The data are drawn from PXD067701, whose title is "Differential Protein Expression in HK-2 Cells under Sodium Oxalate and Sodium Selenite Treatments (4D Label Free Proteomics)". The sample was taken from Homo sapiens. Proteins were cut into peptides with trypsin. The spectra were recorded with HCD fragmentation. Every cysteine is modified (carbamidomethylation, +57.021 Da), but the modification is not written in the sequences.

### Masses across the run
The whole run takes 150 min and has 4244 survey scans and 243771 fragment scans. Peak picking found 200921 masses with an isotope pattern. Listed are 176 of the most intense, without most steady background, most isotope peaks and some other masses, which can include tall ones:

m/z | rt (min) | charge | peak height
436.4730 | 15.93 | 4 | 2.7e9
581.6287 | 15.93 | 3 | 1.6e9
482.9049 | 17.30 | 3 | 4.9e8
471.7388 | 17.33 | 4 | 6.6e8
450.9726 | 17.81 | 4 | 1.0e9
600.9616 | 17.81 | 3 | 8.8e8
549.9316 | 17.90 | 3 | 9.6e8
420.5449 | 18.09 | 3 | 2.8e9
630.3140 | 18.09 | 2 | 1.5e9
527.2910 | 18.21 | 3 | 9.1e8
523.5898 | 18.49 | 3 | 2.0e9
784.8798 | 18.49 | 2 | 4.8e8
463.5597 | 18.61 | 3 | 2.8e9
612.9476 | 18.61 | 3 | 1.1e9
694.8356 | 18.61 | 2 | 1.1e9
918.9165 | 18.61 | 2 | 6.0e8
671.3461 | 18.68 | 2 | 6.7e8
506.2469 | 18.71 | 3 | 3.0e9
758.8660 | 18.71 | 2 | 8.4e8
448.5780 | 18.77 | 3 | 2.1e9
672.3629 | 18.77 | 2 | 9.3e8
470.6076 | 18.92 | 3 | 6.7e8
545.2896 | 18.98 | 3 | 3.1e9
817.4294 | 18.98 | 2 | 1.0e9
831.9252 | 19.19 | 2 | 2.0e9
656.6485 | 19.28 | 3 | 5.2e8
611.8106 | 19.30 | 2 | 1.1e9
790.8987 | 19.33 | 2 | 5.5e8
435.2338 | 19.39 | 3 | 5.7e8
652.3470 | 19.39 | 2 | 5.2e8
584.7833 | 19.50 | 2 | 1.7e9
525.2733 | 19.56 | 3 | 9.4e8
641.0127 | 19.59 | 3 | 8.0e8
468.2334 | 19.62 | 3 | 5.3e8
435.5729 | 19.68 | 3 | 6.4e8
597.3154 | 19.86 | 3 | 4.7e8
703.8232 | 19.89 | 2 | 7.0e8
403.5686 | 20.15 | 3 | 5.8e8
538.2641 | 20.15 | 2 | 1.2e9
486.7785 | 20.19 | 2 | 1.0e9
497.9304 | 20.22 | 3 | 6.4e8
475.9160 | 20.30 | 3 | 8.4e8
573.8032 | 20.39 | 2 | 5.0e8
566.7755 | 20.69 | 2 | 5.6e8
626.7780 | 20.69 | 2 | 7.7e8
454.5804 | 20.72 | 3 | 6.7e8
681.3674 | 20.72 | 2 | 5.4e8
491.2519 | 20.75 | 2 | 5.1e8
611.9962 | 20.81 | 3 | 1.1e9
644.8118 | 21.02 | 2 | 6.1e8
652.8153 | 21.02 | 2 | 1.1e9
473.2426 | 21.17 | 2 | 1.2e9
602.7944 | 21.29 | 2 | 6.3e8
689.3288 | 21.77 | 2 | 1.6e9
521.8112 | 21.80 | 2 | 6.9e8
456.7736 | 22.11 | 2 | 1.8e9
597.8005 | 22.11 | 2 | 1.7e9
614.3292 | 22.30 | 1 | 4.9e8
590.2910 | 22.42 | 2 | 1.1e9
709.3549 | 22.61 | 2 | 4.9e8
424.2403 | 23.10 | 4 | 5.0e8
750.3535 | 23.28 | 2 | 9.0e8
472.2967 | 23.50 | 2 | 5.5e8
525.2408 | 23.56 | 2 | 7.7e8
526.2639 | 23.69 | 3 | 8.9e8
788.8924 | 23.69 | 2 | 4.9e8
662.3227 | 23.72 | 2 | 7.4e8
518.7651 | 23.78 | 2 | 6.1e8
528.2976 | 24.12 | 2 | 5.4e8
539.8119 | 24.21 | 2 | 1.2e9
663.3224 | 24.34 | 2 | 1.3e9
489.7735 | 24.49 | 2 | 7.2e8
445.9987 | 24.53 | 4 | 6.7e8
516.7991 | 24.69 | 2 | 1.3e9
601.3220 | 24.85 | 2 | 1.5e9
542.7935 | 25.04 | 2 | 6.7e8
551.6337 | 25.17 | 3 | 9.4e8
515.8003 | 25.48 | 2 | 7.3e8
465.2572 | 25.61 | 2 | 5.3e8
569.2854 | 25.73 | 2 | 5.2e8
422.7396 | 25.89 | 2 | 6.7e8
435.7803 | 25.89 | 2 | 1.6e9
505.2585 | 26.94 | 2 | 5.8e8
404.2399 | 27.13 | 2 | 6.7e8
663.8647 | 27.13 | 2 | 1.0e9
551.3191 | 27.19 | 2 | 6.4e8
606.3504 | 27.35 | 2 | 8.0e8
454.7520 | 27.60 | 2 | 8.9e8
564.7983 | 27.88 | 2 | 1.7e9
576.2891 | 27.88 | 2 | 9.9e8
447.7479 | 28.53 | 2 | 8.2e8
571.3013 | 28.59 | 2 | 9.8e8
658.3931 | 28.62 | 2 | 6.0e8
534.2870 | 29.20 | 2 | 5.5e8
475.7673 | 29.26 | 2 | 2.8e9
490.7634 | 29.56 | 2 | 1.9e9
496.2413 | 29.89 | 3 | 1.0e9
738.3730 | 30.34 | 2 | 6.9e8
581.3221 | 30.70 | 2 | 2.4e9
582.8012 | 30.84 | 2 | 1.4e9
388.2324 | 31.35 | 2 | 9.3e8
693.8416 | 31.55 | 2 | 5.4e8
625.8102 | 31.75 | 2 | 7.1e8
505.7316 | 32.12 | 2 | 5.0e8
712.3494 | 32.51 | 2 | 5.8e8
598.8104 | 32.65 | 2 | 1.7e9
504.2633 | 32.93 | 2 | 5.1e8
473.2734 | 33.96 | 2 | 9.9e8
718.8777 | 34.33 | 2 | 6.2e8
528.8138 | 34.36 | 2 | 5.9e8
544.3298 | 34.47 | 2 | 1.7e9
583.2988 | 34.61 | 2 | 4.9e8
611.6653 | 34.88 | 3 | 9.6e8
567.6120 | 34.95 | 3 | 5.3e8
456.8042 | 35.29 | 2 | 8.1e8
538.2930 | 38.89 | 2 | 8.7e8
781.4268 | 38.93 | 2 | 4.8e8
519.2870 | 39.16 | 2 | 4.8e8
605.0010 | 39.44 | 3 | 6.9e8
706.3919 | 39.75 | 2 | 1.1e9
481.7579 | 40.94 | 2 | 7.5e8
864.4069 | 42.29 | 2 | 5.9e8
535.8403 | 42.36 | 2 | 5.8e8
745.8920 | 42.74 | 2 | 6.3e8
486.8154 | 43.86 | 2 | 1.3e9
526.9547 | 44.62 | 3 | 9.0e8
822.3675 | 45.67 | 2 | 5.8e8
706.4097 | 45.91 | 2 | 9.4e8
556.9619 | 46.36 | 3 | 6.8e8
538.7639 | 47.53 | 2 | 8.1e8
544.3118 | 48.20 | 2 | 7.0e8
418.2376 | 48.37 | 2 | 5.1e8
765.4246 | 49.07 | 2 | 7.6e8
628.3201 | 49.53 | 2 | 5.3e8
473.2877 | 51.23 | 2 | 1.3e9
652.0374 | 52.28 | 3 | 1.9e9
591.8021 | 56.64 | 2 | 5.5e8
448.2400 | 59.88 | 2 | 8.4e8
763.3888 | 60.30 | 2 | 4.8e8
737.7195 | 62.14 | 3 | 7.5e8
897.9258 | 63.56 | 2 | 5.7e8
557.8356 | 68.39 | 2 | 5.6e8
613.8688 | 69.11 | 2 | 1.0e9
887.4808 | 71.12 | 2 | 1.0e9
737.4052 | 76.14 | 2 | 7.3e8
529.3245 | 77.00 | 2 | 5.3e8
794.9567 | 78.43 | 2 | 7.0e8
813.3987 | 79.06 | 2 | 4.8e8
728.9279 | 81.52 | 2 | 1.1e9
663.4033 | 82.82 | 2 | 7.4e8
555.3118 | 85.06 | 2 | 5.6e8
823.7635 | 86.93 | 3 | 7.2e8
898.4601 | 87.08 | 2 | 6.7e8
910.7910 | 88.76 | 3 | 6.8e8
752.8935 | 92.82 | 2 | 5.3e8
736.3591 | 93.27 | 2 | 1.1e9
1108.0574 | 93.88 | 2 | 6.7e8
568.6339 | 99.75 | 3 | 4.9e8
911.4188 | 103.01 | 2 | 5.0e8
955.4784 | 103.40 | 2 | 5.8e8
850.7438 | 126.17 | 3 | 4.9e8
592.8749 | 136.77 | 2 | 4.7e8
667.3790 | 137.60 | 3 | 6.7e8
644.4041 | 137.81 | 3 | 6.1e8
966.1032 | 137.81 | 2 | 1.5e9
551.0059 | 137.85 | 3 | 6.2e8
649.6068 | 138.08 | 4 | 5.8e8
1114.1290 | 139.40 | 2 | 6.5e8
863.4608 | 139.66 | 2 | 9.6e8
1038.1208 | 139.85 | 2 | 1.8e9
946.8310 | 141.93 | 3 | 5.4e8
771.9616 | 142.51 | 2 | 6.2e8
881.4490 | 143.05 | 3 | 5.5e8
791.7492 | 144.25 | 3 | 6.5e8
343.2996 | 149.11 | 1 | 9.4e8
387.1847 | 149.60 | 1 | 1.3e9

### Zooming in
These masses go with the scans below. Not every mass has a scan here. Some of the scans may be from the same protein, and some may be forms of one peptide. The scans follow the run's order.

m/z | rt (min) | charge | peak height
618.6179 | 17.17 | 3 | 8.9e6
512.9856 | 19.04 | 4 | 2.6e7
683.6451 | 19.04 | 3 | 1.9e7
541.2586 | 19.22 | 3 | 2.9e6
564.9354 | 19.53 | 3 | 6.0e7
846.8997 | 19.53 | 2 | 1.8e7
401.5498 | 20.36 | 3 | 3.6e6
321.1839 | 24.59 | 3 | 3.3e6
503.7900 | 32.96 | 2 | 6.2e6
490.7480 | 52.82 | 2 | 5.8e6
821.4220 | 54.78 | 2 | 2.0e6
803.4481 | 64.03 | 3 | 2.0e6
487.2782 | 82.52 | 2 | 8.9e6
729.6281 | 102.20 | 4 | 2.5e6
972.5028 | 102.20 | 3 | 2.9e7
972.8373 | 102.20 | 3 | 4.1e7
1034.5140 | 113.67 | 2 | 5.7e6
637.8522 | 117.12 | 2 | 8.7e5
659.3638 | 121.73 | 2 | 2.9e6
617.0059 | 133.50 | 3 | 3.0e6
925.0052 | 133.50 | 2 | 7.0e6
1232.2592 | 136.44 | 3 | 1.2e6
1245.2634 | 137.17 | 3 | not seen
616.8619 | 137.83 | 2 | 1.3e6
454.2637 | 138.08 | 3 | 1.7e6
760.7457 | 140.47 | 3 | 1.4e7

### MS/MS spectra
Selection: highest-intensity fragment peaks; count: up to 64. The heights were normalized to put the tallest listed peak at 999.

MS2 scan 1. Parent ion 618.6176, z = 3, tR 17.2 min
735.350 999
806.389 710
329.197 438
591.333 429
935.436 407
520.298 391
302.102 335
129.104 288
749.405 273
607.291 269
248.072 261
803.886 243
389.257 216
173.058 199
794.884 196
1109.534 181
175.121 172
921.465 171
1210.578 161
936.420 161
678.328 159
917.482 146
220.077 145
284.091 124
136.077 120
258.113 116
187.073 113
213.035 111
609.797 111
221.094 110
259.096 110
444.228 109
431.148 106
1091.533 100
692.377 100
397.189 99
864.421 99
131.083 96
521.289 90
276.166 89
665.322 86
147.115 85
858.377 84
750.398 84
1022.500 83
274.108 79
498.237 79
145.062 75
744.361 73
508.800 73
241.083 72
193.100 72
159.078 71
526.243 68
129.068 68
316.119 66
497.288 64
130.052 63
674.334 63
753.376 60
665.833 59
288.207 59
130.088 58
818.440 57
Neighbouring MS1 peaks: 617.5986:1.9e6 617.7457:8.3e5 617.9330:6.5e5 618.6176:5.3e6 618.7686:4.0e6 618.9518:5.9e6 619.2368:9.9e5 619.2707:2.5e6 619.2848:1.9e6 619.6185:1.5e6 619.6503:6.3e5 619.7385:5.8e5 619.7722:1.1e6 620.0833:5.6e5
Peptide matches:
  SCTSAHTSTGDGTAMITR, confident, 99%
From: Succinate dehydrogenase [ubiquinone] flavoprotein subunit, mitochondrial (SDHA, P31040)
Fragment annotation:
175.121	y1
220.077	a2
248.072	b2
276.166	y2
389.257	y3
397.189	internal TSAH
520.298	y4
591.333	y5
665.322	y13-H2O^2
674.334	y13^2
692.377	y6
744.361	y15-H2O^2
749.405	y7
794.884	y16-H2O^2
803.886	y16^2
864.421	y8
921.465	y9
1022.500	y10
1091.533	y11-H2O
1109.534	y11
1210.578	y12

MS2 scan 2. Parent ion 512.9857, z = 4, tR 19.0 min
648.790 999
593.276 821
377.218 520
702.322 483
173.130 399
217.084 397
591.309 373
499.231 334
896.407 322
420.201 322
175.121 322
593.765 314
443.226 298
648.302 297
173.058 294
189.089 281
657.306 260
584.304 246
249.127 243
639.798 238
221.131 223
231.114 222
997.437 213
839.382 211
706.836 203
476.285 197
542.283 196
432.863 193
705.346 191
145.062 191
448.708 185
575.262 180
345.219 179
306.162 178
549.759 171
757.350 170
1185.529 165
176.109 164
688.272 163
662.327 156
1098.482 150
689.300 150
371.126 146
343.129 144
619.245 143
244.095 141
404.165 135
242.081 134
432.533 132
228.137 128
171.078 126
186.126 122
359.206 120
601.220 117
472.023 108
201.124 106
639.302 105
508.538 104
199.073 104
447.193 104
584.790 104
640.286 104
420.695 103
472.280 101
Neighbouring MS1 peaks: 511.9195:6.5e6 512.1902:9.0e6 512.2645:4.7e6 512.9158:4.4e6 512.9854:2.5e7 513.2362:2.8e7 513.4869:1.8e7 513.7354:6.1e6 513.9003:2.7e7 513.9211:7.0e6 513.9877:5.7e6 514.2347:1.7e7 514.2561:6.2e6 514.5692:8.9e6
Peptide matches:
  GDSEFTVQSTTGHCVHMR, confident, 99%
From: Heterogeneous nuclear ribonucleoprotein F (HNRNPF, P52597)
Fragment annotation:
145.062	a2
171.078	internal ST-H2O
173.058	b2
173.130	internal TV-CO
175.121	y1
189.089	internal ST
199.073	internal SE-H2O
201.124	internal TV
217.084	internal SE
221.131	internal FT-CO
228.137	internal VQ
231.114	internal FT-H2O
242.081	b3-H2O
249.127	internal FT
306.162	y2
371.126	b4-H2O
420.201	y6^2
443.226	y3
448.708	y7^2
499.231	y8^2
542.283	y4
549.759	y9^2
593.276	y10^2
619.245	b6-H2O
648.302	y11-H2O^2
648.790	y11-NH3^2
657.306	y11^2
702.322	y5
706.836	y12^2
757.350	y13^2
839.382	y6
896.407	y7
997.437	y8
1098.482	y9
1185.529	y10

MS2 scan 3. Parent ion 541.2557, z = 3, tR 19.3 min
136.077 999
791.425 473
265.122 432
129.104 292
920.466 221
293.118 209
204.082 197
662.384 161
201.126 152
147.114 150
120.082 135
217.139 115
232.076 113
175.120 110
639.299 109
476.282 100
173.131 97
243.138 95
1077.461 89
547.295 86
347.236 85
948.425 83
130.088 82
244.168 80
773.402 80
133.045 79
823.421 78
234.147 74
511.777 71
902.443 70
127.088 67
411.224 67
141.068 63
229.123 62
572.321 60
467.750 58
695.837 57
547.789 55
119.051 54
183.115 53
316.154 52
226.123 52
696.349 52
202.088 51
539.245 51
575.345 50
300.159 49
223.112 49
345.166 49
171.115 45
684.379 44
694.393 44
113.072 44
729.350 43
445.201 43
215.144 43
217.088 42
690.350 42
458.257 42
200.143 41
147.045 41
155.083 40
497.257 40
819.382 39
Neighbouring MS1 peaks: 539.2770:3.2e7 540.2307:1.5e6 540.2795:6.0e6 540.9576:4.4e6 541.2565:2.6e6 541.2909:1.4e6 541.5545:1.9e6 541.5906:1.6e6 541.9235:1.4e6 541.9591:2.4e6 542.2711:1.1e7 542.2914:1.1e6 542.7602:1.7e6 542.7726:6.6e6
Peptide matches:
  CALSIEESCRPGDK, confident, 99%
From: Succinate dehydrogenase [ubiquinone] flavoprotein subunit, mitochondrial (SDHA, P31040)
Fragment annotation:
129.104	y1-H2O
130.088	y1-NH3
133.045	a1
147.114	y1
204.082	a2
232.076	b2
345.166	b3
539.245	y9^2
572.321	y5
639.299	y11^2
695.837	y12^2
819.382	y7
948.425	y8
1077.461	y9

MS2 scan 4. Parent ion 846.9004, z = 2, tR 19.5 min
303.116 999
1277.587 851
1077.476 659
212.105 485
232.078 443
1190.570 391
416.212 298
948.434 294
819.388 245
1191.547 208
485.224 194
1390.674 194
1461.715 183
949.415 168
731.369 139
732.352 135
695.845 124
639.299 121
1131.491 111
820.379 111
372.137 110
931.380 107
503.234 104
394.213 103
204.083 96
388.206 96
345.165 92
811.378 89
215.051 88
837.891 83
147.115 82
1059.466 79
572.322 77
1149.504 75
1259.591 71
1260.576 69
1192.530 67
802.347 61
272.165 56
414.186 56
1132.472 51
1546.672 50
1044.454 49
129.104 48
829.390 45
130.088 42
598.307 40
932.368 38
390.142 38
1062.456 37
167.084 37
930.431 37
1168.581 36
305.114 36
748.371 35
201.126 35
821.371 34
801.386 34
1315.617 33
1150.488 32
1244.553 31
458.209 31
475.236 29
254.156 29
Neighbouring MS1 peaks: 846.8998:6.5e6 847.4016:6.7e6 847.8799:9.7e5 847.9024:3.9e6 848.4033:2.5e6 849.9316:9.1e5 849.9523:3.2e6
Compared with scan 3, the neutral mass is about 71.04 Da heavier. The peaks in common include that scan's y1, y5, y7, y8, y9, y11^2 and y12^2. Shifted by that mass: that scan's b2 to 303.116 (b3 here).
Peptide matches:
  ACALSIEESCRPGDK, confident, 99%
From: Succinate dehydrogenase [ubiquinone] flavoprotein subunit, mitochondrial (SDHA, P31040)
Fragment annotation:
129.104	y1-H2O
130.088	y1-NH3
147.115	y1
201.126	internal LS
204.083	a2
232.078	b2
272.165	internal ALS
303.116	b3
345.165	internal CAL
475.236	a5
485.224	b5-H2O
503.234	b5
572.322	y5
598.307	b6-H2O
639.299	y11^2
695.845	y12^2
731.369	y13^2
732.352	y6
801.386	y7-H2O
811.378	y14^2
819.388	y7
837.891	precursor-H2O^2
930.431	y8-H2O
948.434	y8
1059.466	y9-H2O
1077.476	y9
1190.570	y10
1259.591	y11-H2O
1260.576	y11-NH3
1277.587	y11
1390.674	y12
1461.715	y13
1546.672	b14

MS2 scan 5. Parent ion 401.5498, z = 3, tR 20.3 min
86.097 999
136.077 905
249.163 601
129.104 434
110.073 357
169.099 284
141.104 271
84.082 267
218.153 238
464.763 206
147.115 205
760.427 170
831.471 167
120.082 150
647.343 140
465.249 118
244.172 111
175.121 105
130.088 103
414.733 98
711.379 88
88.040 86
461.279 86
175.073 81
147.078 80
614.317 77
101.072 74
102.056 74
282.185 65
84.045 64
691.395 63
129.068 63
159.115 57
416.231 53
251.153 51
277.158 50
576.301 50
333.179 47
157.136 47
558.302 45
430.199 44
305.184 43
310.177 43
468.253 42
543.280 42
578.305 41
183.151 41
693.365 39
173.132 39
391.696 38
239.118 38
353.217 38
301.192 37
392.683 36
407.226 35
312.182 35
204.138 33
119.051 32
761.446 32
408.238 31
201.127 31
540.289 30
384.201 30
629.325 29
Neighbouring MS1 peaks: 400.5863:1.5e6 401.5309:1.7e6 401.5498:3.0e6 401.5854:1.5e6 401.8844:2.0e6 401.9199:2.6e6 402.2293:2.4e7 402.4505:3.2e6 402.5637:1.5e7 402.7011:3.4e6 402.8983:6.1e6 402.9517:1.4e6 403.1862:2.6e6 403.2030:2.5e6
Peptide matches:
  SSVTHLLCASK, confident, 98%
From: Sodium-coupled neutral amino acid symporter 2 (SLC38A2, Q96QD8)
Fragment annotation:
84.082	imm. K-NH3
86.097	imm. L/I
110.073	imm. H
129.104	y1-H2O
130.088	y1-NH3
147.078	a2
147.115	y1
175.073	b2
305.184	y3
414.733	y7^2
465.249	y8^2
558.302	y10^2
578.305	y5
691.395	y6

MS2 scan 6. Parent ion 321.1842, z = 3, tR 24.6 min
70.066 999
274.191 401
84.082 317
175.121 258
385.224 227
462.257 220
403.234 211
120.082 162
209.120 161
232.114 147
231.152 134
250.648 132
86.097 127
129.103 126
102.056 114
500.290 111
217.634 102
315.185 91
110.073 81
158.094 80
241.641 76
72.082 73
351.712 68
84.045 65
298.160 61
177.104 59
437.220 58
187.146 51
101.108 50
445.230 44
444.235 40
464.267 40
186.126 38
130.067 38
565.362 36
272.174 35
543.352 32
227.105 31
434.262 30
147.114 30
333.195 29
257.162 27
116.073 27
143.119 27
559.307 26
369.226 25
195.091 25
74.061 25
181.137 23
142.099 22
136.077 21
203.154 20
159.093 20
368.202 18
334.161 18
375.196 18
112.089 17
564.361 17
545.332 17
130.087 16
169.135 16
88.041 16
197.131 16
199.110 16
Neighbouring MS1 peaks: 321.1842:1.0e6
Peptide matches:
  KWFPEVR, probable, 95%
From: Ras-related C3 botulinum toxin substrate 2 (RAC2, P15153)
Fragment annotation:
70.066	imm. P
72.082	imm. V
84.045	imm. E-H2O
84.082	imm. K-NH3
101.108	a1
102.056	imm. E
112.089	imm. R-NH3
120.082	imm. F
158.094	b2^2
159.093	imm. W
175.121	y1
199.110	internal PE-CO
227.105	internal PE
241.641	y4-H2O^2
250.648	y4^2
257.162	y2-NH3
274.191	y2
298.160	b2-NH3
315.185	b2
334.161	internal WF
385.224	y3-H2O
403.234	y3
434.262	a3
445.230	b3-NH3
462.257	b3
500.290	y4
559.307	b4

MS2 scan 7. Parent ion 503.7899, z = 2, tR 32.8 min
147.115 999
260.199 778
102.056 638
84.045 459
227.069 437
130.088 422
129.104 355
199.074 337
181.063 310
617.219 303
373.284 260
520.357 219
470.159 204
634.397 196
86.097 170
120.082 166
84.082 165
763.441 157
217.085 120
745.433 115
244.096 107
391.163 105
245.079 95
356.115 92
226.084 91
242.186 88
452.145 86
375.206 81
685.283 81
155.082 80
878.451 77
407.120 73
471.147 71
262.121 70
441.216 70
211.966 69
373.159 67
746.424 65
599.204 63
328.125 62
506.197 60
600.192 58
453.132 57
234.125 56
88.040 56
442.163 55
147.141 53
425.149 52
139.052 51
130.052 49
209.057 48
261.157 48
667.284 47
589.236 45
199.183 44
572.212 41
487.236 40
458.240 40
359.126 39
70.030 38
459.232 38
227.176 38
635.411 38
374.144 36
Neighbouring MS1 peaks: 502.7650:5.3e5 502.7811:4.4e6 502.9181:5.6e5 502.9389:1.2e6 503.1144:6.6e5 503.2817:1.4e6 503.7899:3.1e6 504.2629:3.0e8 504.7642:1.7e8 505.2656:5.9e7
Peptide matches:
  KDENFILK, confident, 99%
From: NK-tumor recognition protein (NKTR, P30414)
Fragment annotation:
84.045	imm. E-H2O
84.082	imm. K-NH3
86.097	imm. L/I
88.040	imm. D
102.056	imm. E
120.082	imm. F
129.104	y1-H2O
130.088	y1-NH3
147.115	y1
242.186	y2-H2O
260.199	y2
373.284	y3
375.206	internal NFI
391.163	internal ENF
520.357	y4
634.397	y5
745.433	y6-H2O
763.441	y6

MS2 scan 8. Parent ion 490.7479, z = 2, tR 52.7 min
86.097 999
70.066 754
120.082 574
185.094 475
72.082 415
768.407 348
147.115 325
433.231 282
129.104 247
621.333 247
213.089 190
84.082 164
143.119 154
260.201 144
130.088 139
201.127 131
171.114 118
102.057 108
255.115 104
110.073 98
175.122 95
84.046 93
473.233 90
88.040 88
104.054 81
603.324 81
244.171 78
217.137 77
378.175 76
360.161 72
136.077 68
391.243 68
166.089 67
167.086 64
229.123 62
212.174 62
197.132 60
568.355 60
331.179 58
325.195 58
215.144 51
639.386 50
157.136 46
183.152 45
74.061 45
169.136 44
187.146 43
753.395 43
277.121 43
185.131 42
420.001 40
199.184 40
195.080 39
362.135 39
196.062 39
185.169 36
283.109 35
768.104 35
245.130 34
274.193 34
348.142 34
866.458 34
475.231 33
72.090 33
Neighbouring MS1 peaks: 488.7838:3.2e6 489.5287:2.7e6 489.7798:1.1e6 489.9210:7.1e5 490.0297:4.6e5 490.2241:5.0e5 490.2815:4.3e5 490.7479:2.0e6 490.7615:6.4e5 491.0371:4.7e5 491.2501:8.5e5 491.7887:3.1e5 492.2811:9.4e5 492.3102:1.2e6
Peptide matches:
  DPFETMLK, confident, 99%
From: Cytochrome P450 20A1 (CYP20A1, Q6UW02)
Fragment annotation:
70.066	imm. P
74.061	imm. T
84.046	imm. E-H2O
84.082	imm. K-NH3
86.097	imm. L/I
88.040	a1
102.057	imm. E
104.054	imm. M
120.082	imm. F
129.104	y1-H2O
130.088	y1-NH3
147.115	y1
185.094	a2
195.080	b2-H2O
213.089	b2
217.137	internal PF-CO
245.130	internal PF
260.201	y2
277.121	internal FE
360.161	b3
391.243	y3
433.231	y7^2
475.231	internal ETML
603.324	y5-H2O
621.333	y5
768.407	y6

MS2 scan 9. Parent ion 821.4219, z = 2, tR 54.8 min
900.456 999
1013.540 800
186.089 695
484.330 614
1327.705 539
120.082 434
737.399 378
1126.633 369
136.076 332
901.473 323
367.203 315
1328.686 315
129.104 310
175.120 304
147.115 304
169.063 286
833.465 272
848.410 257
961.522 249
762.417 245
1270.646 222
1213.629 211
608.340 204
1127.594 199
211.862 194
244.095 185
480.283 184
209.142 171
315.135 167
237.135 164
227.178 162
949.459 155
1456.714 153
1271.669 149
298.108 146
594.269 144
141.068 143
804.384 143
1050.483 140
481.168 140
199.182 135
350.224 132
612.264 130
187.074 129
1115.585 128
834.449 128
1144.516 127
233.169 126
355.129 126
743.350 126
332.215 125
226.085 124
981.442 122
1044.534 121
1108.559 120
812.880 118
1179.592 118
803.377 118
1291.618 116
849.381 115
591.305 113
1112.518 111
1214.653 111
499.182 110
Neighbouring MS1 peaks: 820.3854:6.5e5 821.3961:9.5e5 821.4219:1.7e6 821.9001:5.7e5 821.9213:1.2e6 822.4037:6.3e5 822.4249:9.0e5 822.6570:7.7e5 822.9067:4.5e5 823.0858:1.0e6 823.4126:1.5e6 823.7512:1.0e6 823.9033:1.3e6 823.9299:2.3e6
Peptide matches:
  ANEGGSLLYEQLGYK, confident, 99%
From: Sodium-coupled neutral amino acid symporter 2 (SLC38A2, Q96QD8)
Fragment annotation:
129.104	y1-H2O
136.076	imm. Y
147.115	y1
169.063	b2-NH3
186.089	b2
187.074	internal EG
199.182	internal LL-CO
226.085	internal NE-H2O
227.178	internal LL
244.095	internal NE
298.108	b3-NH3
315.135	b3
355.129	b4-NH3
367.203	y3
480.283	y4
499.182	b6-NH3
591.305	y5-NH3
608.340	y5
612.264	b7-NH3
737.399	y6
812.880	precursor-NH3^2
900.456	y7
1013.540	y8
1126.633	y9
1144.516	b11-H2O
1213.629	y10
1270.646	y11
1327.705	y12
1456.714	y13

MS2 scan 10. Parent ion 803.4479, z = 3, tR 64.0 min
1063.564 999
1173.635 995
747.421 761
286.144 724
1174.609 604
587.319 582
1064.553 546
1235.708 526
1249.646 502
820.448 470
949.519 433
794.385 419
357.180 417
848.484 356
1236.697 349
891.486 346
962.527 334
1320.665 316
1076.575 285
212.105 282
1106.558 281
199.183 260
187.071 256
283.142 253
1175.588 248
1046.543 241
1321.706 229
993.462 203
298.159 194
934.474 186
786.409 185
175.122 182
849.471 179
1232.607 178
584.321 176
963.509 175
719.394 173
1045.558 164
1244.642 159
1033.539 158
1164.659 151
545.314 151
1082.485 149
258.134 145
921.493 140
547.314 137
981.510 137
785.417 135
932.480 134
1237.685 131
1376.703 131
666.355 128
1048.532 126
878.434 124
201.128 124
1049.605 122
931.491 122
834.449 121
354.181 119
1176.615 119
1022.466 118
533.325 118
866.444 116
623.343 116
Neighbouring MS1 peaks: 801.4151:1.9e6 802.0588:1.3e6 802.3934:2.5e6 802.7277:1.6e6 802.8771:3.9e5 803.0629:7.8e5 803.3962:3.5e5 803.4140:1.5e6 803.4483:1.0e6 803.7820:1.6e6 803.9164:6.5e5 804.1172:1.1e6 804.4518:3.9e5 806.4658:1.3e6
Peptide matches:
  WKPLQGVGNLAAPNAATSSAVEVK, probable, 90%
From: NK-tumor recognition protein (NKTR, P30414)
Fragment annotation:
283.142	internal APN
298.159	b2-NH3
354.181	internal AAPN
547.314	b10^2
587.319	y12^2
719.394	y7
786.409	b16-NH3^2
820.448	y8
848.484	b8-H2O
849.471	b8-NH3
891.486	y9
932.480	b19^2
962.527	y10
963.509	b9-NH3
1076.575	y11
1164.659	b11
1173.635	y12
1235.708	b12
1244.642	y13

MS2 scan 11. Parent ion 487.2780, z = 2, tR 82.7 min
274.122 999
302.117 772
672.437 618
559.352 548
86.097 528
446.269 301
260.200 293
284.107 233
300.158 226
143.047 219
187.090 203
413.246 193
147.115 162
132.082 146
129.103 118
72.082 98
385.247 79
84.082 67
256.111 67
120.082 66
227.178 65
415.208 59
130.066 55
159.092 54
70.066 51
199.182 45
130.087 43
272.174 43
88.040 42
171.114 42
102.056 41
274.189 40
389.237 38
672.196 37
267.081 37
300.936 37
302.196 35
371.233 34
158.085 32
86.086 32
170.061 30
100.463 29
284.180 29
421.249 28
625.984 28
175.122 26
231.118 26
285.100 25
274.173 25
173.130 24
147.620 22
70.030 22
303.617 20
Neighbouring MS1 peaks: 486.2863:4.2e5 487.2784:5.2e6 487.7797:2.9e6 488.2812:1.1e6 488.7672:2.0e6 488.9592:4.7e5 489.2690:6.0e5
Peptide matches:
  DWILGEIK, confident, 99%
From: NADH dehydrogenase [ubiquinone] flavoprotein 1, mitochondrial (NDUFV1, P49821)
Fragment annotation:
84.082	imm. K-NH3
86.097	imm. L/I
88.040	a1
102.056	imm. E
129.103	y1-H2O
130.087	y1-NH3
147.115	y1
159.092	imm. W
171.114	internal LG
199.182	internal IL-CO
227.178	internal IL
260.200	y2
274.122	a2
284.107	b2-H2O
300.158	internal LGE
302.117	b2
371.233	y3-H2O
413.246	internal ILGE
421.249	y7-NH3^2
446.269	y4
559.352	y5
672.437	y6

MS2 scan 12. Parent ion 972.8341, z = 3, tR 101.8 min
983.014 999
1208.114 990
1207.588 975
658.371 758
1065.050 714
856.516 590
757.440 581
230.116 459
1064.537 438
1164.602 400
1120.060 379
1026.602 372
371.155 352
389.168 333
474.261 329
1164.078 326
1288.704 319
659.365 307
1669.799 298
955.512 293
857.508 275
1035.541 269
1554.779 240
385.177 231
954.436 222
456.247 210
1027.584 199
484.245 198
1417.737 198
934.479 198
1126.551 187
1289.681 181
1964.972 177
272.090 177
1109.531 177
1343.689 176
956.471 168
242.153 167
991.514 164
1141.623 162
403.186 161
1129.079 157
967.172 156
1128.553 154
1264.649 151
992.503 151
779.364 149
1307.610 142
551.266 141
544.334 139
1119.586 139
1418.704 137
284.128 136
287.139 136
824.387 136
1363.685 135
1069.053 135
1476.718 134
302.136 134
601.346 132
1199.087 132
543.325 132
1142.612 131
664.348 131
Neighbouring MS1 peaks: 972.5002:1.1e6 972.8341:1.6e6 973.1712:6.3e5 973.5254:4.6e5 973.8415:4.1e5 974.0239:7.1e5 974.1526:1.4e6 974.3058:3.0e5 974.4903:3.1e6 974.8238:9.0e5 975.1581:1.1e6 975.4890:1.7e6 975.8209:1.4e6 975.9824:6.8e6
Peptide matches:
  VSDSISAQ[Deamidated]YPVVDHEFDAVVVGAGGAGLR, probable, 95%
From: Succinate dehydrogenase [ubiquinone] flavoprotein subunit, mitochondrial (SDHA, P31040)
Fragment annotation:
242.153	internal AGL
284.128	b3-H2O
302.136	b3
371.155	b4-H2O
389.168	b4
403.186	internal SDSI
484.245	b5-H2O
601.346	y7
658.371	y8
757.440	y9
856.516	y10
934.479	y19^2
983.014	y20^2
1026.602	y12
1064.537	y21^2
1120.060	y22-H2O^2
1129.079	y22^2
1141.623	y13
1164.602	y23^2
1199.087	y24-H2O^2
1208.114	y24^2
1264.649	y25^2
1288.704	y14
1417.737	y15
1554.779	y16
1669.799	y17

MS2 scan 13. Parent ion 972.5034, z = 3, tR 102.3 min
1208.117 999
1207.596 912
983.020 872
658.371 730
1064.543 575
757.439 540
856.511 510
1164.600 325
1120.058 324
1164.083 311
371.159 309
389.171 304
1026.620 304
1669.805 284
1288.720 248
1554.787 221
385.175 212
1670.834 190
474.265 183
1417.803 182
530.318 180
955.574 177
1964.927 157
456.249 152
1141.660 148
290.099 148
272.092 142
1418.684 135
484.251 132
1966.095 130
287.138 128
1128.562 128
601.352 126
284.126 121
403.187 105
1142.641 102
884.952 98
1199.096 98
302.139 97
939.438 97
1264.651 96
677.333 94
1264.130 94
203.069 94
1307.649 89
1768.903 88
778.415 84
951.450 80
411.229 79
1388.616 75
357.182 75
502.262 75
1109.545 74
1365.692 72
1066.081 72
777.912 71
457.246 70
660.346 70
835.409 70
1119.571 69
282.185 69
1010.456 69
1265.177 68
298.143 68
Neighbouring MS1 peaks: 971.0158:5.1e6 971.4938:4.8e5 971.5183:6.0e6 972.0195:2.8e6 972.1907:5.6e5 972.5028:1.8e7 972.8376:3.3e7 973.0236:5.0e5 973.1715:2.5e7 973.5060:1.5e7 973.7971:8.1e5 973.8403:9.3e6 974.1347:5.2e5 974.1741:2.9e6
Against scan 12, this peptide measures about 0.99 Da lighter. Recurring here: that scan's y9, y10, y12, y14, y16, y17, y20^2 and y21^2. Shifted by that mass, divided by the ion's charge: scan 12's y22^2 to 1128.562, y23^2 to 1164.083, y24^2 to 1207.596, y25^2 to 1264.130.
Peptide matches:
  VSDSISAQYPVVDHEFDAVVVGAGGAGLR, confident, 99%
From: Succinate dehydrogenase [ubiquinone] flavoprotein subunit, mitochondrial (SDHA, P31040)
Fragment annotation:
203.069	internal SD
284.126	b3-H2O
287.138	internal SAQ
290.099	internal SDS
302.139	b3
371.159	b4-H2O
389.171	b4
403.187	internal SDSI
411.229	internal PVVD
456.249	y5-NH3
484.251	b5-H2O
502.262	b5
530.318	y6
601.352	y7
658.371	y8
677.333	internal PVVDHE
757.439	y9
777.912	y16^2
778.415	y16^2 iso1
835.409	y17^2
856.511	y10
884.952	y18^2
951.450	b9
955.574	y11
983.020	y20^2
1026.620	y12
1064.543	y21^2
1119.571	y22-H2O^2
1120.058	y22-NH3^2
1128.562	y22^2
1141.660	y13
1164.083	y23^2
1199.096	y24-NH3^2
1207.596	y24^2
1264.130	y25^2
1288.720	y14
1307.649	y26^2
1554.787	y16
1669.805	y17
1768.903	y18

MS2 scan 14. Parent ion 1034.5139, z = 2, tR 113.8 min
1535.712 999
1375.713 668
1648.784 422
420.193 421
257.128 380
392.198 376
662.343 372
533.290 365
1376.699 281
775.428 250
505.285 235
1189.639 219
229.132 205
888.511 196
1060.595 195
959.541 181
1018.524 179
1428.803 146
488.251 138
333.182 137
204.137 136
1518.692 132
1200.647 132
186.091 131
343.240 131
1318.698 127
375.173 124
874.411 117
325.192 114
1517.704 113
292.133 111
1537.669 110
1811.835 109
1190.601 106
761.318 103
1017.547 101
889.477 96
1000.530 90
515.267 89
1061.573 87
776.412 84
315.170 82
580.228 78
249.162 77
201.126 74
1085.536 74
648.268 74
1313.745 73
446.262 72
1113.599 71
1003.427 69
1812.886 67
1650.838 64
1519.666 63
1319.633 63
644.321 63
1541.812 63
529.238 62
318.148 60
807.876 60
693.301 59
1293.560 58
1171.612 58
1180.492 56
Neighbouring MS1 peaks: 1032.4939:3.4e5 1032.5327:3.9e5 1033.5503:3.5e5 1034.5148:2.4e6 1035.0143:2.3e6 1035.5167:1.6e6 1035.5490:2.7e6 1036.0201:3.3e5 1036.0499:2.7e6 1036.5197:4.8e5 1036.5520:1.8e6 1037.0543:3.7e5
Peptide matches:
  GAGAYICGEETALIESIEGK, confident, 99%
From: NADH dehydrogenase [ubiquinone] flavoprotein 1, mitochondrial (NDUFV1, P49821)
Fragment annotation:
186.091	b3
201.126	internal SI
204.137	y2
229.132	a4
257.128	b4
292.133	internal GAY
315.170	y3-H2O
333.182	y3
392.198	a5
420.193	b5
446.262	y4
515.267	b6-H2O
533.290	y5
644.321	y6-H2O
662.343	y6
693.301	b7
775.428	y7
888.511	y8
959.541	y9
1060.595	y10
1171.612	y11-H2O
1180.492	b12
1189.639	y11
1293.560	b13
1318.698	y12
1375.713	y13
1517.704	b15-H2O
1518.692	y14-NH3
1535.712	b15
1648.784	y15

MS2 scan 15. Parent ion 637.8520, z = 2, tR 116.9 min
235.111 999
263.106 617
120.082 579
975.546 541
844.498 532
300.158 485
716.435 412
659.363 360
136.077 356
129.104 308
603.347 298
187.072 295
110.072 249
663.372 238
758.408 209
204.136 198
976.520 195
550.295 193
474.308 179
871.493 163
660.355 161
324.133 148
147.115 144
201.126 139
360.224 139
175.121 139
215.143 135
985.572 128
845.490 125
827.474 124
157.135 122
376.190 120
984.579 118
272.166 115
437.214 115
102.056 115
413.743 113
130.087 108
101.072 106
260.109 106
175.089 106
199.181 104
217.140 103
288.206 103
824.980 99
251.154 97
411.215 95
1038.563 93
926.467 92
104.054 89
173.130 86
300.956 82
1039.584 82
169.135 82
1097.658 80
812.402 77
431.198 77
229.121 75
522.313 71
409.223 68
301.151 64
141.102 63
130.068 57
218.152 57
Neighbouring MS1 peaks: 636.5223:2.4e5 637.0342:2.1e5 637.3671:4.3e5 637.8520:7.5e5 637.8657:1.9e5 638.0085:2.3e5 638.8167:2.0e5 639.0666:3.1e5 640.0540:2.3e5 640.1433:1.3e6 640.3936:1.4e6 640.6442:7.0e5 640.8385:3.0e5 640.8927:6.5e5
Peptide matches:
  DALMQLESVLR, confident, 99%
From: Cytochrome P450 20A1 (CYP20A1, Q6UW02)
Fragment annotation:
101.072	imm. Q
102.056	imm. E
104.054	imm. M
175.121	y1
187.072	b2
272.166	a3
288.206	y2
300.158	b3
413.743	y7-H2O^2
431.198	b4
474.308	y4
603.347	y5
716.435	y6
827.474	y7-NH3
844.498	y7
975.546	y8

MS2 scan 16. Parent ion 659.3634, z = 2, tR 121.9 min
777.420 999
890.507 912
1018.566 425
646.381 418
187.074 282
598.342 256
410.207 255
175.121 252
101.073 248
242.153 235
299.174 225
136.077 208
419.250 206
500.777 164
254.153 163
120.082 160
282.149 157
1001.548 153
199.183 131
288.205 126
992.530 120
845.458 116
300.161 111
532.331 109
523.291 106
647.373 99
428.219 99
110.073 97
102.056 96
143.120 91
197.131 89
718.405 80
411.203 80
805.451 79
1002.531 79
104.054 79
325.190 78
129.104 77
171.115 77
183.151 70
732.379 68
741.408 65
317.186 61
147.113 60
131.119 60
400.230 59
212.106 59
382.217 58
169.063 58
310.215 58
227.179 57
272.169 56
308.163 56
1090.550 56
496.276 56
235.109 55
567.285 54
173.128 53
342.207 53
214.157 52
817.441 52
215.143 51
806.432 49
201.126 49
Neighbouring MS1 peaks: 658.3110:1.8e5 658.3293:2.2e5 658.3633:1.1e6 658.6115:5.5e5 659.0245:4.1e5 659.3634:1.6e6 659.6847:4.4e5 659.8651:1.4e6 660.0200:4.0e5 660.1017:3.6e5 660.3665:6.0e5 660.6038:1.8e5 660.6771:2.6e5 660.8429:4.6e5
Peptide matches:
  EGLQLMNLMLR, confident, 99%
From: Beta-catenin-like protein 1 (CTNNBL1, Q8WYA6)
Fragment annotation:
101.073	imm. Q
102.056	a1
104.054	imm. M
143.120	internal GL-CO
169.063	b2-H2O
171.115	internal GL
175.121	y1
187.074	b2
214.157	internal LQ-CO
242.153	internal LQ
282.149	b3-H2O
288.205	y2
299.174	internal GLQ
300.161	b3
410.207	b4-H2O
419.250	y3
428.219	b4
523.291	b5-H2O
532.331	y4
646.381	y5
777.420	y6
890.507	y7
1001.548	y8-NH3
1018.566	y8

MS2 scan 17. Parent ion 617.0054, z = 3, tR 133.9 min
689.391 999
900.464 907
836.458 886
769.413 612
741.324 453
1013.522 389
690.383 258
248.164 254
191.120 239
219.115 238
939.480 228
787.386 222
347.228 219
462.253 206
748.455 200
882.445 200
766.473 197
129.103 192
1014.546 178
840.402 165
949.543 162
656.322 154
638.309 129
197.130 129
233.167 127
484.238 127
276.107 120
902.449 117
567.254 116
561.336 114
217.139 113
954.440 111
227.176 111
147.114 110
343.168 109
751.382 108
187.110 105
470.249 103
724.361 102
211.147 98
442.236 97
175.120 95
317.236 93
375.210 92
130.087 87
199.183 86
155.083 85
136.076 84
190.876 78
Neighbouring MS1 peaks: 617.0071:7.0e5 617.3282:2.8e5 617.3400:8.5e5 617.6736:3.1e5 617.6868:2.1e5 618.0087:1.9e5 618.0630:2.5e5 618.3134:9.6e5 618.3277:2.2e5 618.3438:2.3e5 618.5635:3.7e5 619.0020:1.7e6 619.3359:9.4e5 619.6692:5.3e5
Peptide matches:
  LPGISETAMIFAGVDVTK, confident, 99%
From: Succinate dehydrogenase [ubiquinone] flavoprotein subunit, mitochondrial (SDHA, P31040)
Fragment annotation:
129.103	y1-H2O
130.087	y1-NH3
147.114	y1
155.083	internal PG
191.120	internal FA-CO
211.147	b2
219.115	internal FA
248.164	y2
347.228	y3
462.253	y4
561.336	y5
689.391	y7
769.413	b8
836.458	y8
882.445	b9-H2O
900.464	b9
949.543	y9
1013.522	b10

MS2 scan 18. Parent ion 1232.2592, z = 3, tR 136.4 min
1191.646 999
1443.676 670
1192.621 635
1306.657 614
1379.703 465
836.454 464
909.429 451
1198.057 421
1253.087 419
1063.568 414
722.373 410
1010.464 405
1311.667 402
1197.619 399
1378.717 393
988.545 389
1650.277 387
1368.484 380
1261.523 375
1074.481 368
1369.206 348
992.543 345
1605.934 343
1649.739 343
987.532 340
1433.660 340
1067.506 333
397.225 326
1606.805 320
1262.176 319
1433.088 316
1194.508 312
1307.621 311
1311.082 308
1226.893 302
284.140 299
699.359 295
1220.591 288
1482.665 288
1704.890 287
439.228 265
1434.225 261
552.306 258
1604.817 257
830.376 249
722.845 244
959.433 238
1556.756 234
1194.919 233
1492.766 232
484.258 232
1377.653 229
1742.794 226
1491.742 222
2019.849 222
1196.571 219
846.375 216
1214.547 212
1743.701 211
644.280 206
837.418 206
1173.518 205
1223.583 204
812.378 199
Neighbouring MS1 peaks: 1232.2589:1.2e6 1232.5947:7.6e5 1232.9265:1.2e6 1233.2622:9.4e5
Peptide matches:
  LPWSCSVEDVQNFLSDCTIHDGAAGVHFIYTR, confident, 99%
From: Heterogeneous nuclear ribonucleoprotein F (HNRNPF, P52597)
Fragment annotation:
397.225	b3
439.228	y3
484.258	b4
552.306	y4
644.280	b5
722.373	y13^2
812.378	b7-H2O
830.376	b7
836.454	y6
909.429	y16^2
959.433	b8
992.543	y8
1010.464	y18^2
1063.568	y9
1173.518	b10
1191.646	y11
1253.087	y22-NH3^2
1306.657	y12
1649.739	y29^2
1742.794	y30^2
2019.849	b17-H2O

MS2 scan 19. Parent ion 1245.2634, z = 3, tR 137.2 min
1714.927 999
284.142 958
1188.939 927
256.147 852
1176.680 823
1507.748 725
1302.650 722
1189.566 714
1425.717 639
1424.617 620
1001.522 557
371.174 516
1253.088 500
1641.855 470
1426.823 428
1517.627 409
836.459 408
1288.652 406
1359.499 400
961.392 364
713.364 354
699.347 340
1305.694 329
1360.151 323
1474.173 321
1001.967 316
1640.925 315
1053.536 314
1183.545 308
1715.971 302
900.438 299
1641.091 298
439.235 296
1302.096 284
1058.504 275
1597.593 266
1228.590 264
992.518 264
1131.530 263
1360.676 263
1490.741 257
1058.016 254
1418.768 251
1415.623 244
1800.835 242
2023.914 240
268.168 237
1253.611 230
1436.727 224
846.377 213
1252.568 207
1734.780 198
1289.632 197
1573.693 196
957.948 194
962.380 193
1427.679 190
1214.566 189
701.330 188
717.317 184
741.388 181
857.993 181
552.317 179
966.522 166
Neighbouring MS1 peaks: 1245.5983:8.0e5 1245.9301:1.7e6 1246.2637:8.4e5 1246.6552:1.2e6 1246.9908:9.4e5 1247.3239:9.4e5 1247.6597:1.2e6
Peptide matches:
  GLPWSCSVEDVQNFLSDCTIHD[Dehydrated]GAAGVHFIYTR, unlikely, 35%
From: Heterogeneous nuclear ribonucleoprotein F (HNRNPF, P52597), if the peptide is right
Fragment annotation:
268.168	b3
439.235	y3
552.317	y4
713.364	y13^2
836.459	y6
900.438	y16^2
957.948	y17^2
992.518	y8
1058.016	y19^2
1131.530	y20^2
1214.566	b21-H2O^2
1252.568	y22^2
1288.652	y12
1415.623	y25-NH3^2
1425.717	y13

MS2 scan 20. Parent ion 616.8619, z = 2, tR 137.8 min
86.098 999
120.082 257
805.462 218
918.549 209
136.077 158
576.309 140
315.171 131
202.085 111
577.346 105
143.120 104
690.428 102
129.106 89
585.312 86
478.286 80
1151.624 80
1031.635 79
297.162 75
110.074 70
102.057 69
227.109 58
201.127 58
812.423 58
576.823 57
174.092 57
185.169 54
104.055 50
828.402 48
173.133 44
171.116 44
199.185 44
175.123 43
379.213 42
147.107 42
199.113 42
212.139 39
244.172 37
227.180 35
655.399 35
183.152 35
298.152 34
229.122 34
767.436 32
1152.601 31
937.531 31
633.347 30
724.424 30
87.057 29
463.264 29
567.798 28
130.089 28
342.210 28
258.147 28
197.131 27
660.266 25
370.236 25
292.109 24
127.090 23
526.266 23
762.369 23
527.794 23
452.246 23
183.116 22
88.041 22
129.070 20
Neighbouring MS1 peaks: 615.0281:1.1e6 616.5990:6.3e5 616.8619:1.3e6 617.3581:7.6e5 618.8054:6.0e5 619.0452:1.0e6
Peptide matches:
  NSLLDLVVFGR, confident, 99%
From: Succinate dehydrogenase [ubiquinone] flavoprotein subunit, mitochondrial (SDHA, P31040)
Fragment annotation:
86.098	imm. L/I
87.057	a1
88.041	imm. D
120.082	imm. F
174.092	a2
175.123	y1
183.116	internal SL-H2O
201.127	internal SL
202.085	b2
229.122	internal LD
297.162	b3-H2O
315.171	b3
379.213	y3
478.286	y4
526.266	b5-NH3
577.346	y5
690.428	y6
805.462	y7
918.549	y8
1031.635	y9

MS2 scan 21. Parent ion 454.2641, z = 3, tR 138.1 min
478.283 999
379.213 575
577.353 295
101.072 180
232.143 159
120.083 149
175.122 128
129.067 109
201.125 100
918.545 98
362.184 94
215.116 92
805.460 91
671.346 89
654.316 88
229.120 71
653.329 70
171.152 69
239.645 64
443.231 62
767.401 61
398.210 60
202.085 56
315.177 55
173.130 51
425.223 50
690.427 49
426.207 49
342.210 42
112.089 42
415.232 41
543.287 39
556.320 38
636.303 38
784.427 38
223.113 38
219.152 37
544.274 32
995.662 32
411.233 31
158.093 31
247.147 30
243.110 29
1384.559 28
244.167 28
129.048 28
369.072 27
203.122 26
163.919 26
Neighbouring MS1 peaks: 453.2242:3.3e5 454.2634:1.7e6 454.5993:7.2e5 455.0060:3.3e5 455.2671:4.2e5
Against scan 20, the neutral mass is about 128.06 Da heavier. Recurring here: that scan's y1, y3, y4, y5, y6, y7 and y8. Moved by the same mass: scan 20's b3 to 443.231 (b5 here).
Peptide matches:
  GANSLLDLVVFGR, confident, 99%
From: Succinate dehydrogenase [ubiquinone] flavoprotein subunit, mitochondrial (SDHA, P31040)
Fragment annotation:
101.072	a2
112.089	imm. R-NH3
120.083	imm. F
129.067	b2
158.093	y1-NH3
173.130	internal SL-CO
175.122	y1
201.125	internal SL
202.085	internal NS
215.116	a3
219.152	internal VF-CO
229.120	internal LD
232.143	y2
239.645	y4^2
243.110	b3
247.147	internal VF
362.184	y3-NH3
379.213	y3
415.232	a5
425.223	b5-H2O
426.207	b5-NH3
443.231	b5
478.283	y4
556.320	b6
577.353	y5
653.329	b7-H2O
654.316	b7-NH3
671.346	b7
690.427	y6
767.401	b8-NH3
784.427	b8
805.460	y7
918.545	y8

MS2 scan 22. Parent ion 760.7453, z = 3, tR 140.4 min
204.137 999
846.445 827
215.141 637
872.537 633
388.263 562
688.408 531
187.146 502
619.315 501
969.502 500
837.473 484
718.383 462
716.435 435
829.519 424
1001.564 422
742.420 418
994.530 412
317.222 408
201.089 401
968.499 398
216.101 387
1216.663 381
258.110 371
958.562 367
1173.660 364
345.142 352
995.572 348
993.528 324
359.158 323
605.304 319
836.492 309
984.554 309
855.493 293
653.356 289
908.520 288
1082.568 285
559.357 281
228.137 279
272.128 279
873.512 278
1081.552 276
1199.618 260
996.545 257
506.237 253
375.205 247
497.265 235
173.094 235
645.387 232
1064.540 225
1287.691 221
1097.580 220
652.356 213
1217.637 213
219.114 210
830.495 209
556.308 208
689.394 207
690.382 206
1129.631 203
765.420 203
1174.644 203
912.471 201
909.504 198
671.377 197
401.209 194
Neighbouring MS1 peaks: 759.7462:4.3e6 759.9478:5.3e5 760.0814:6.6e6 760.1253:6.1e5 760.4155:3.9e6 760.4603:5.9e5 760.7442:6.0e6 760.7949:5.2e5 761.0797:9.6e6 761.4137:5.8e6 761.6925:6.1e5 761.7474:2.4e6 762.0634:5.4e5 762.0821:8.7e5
Peptide matches:
  ITGEAFVQFASQELAEK[Carbamyl]ALGK, probable, 90%
From: Heterogeneous nuclear ribonucleoprotein F (HNRNPF, P52597)
Fragment annotation:
173.094	internal EA-CO
187.146	a2
201.089	internal EA
204.137	y2
215.141	b2
216.101	internal SQ
219.114	internal AF
228.137	internal VQ
258.110	internal QE
317.222	y3
345.142	internal SQE
359.158	internal TGEA
375.205	internal FVQ
388.263	y4
401.209	b4
556.308	y10-H2O^2
559.357	y5
619.315	b6
671.377	y6-NH3
688.408	y6
718.383	b7
742.420	y7-NH3
846.445	b8
855.493	y8-NH3
872.537	y8
984.554	y9-NH3
993.528	b9
1001.564	y9
1064.540	b10
1129.631	y10
1199.618	y11-NH3
1216.663	y11
1287.691	y12

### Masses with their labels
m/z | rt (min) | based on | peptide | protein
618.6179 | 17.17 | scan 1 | SCTSAHTSTGDGTAMITR | SDHA
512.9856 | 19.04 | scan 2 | GDSEFTVQSTTGHCVHMR | HNRNPF
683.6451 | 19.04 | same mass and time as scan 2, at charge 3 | GDSEFTVQSTTGHCVHMR | HNRNPF
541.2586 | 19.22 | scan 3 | CALSIEESCRPGDK | SDHA
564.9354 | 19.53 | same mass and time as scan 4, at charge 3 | ACALSIEESCRPGDK | SDHA
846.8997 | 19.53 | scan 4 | ACALSIEESCRPGDK | SDHA
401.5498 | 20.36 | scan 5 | SSVTHLLCASK | SLC38A2
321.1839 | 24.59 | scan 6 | KWFPEVR | RAC2
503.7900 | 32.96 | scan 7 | KDENFILK | NKTR
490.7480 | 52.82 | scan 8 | DPFETMLK | CYP20A1
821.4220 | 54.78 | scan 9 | ANEGGSLLYEQLGYK | SLC38A2
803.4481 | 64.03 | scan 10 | WKPLQGVGNLAAPNAATSSAVEVK | NKTR
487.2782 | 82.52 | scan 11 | DWILGEIK | NDUFV1
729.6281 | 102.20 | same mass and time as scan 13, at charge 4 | VSDSISAQYPVVDHEFDAVVVGAGGAGLR | SDHA
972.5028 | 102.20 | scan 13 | VSDSISAQYPVVDHEFDAVVVGAGGAGLR | SDHA
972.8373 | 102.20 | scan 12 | VSDSISAQ[Deamidated]YPVVDHEFDAVVVGAGGAGLR | SDHA
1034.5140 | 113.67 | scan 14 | GAGAYICGEETALIESIEGK | NDUFV1
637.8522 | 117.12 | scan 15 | DALMQLESVLR | CYP20A1
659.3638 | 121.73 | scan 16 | EGLQLMNLMLR | CTNNBL1
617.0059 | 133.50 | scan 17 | LPGISETAMIFAGVDVTK | SDHA
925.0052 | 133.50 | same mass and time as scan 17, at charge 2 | LPGISETAMIFAGVDVTK | SDHA
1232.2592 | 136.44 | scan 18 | LPWSCSVEDVQNFLSDCTIHDGAAGVHFIYTR | HNRNPF
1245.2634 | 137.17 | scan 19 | GLPWSCSVEDVQNFLSDCTIHD[Dehydrated]GAAGVHFIYTR (only a guess) | HNRNPF, if the peptide is right
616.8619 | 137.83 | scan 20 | NSLLDLVVFGR | SDHA
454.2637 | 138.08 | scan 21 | GANSLLDLVVFGR | SDHA
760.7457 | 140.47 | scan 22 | ITGEAFVQFASQELAEK[Carbamyl]ALGK | HNRNPF

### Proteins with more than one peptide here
- Scans 1, 3, 4, 12, 13, 17, 20 and 21: 7 peptides of Succinate dehydrogenase [ubiquinone] flavoprotein subunit, mitochondrial (SDHA, P31040). These scans cover residues 47-75, 265-282, 380-397 and 453-480 of its 664 residues.
- Scans 2, 18 and 22: 3 peptides of Heterogeneous nuclear ribonucleoprotein F (HNRNPF, P52597). These scans cover residues 18-49, 151-171 and 277-294 of its 415 residues. Scan 19 may belong here too.
- Scans 5 and 9: 2 peptides of Sodium-coupled neutral amino acid symporter 2 (SLC38A2, Q96QD8). These scans cover residues 126-140 and 396-406 of its 506 residues.
- Scans 7 and 10: 2 peptides of NK-tumor recognition protein (NKTR, P30414). These scans cover residues 95-102 and 1226-1249 of its 1462 residues.
- Scans 8 and 15: 2 peptides of Cytochrome P450 20A1 (CYP20A1, Q6UW02). These scans cover residues 98-105 and 226-236 of its 462 residues.
- Scans 11 and 14: 2 peptides of NADH dehydrogenase [ubiquinone] flavoprotein 1, mitochondrial (NDUFV1, P49821). These scans cover residues 74-81 and 200-219 of its 464 residues.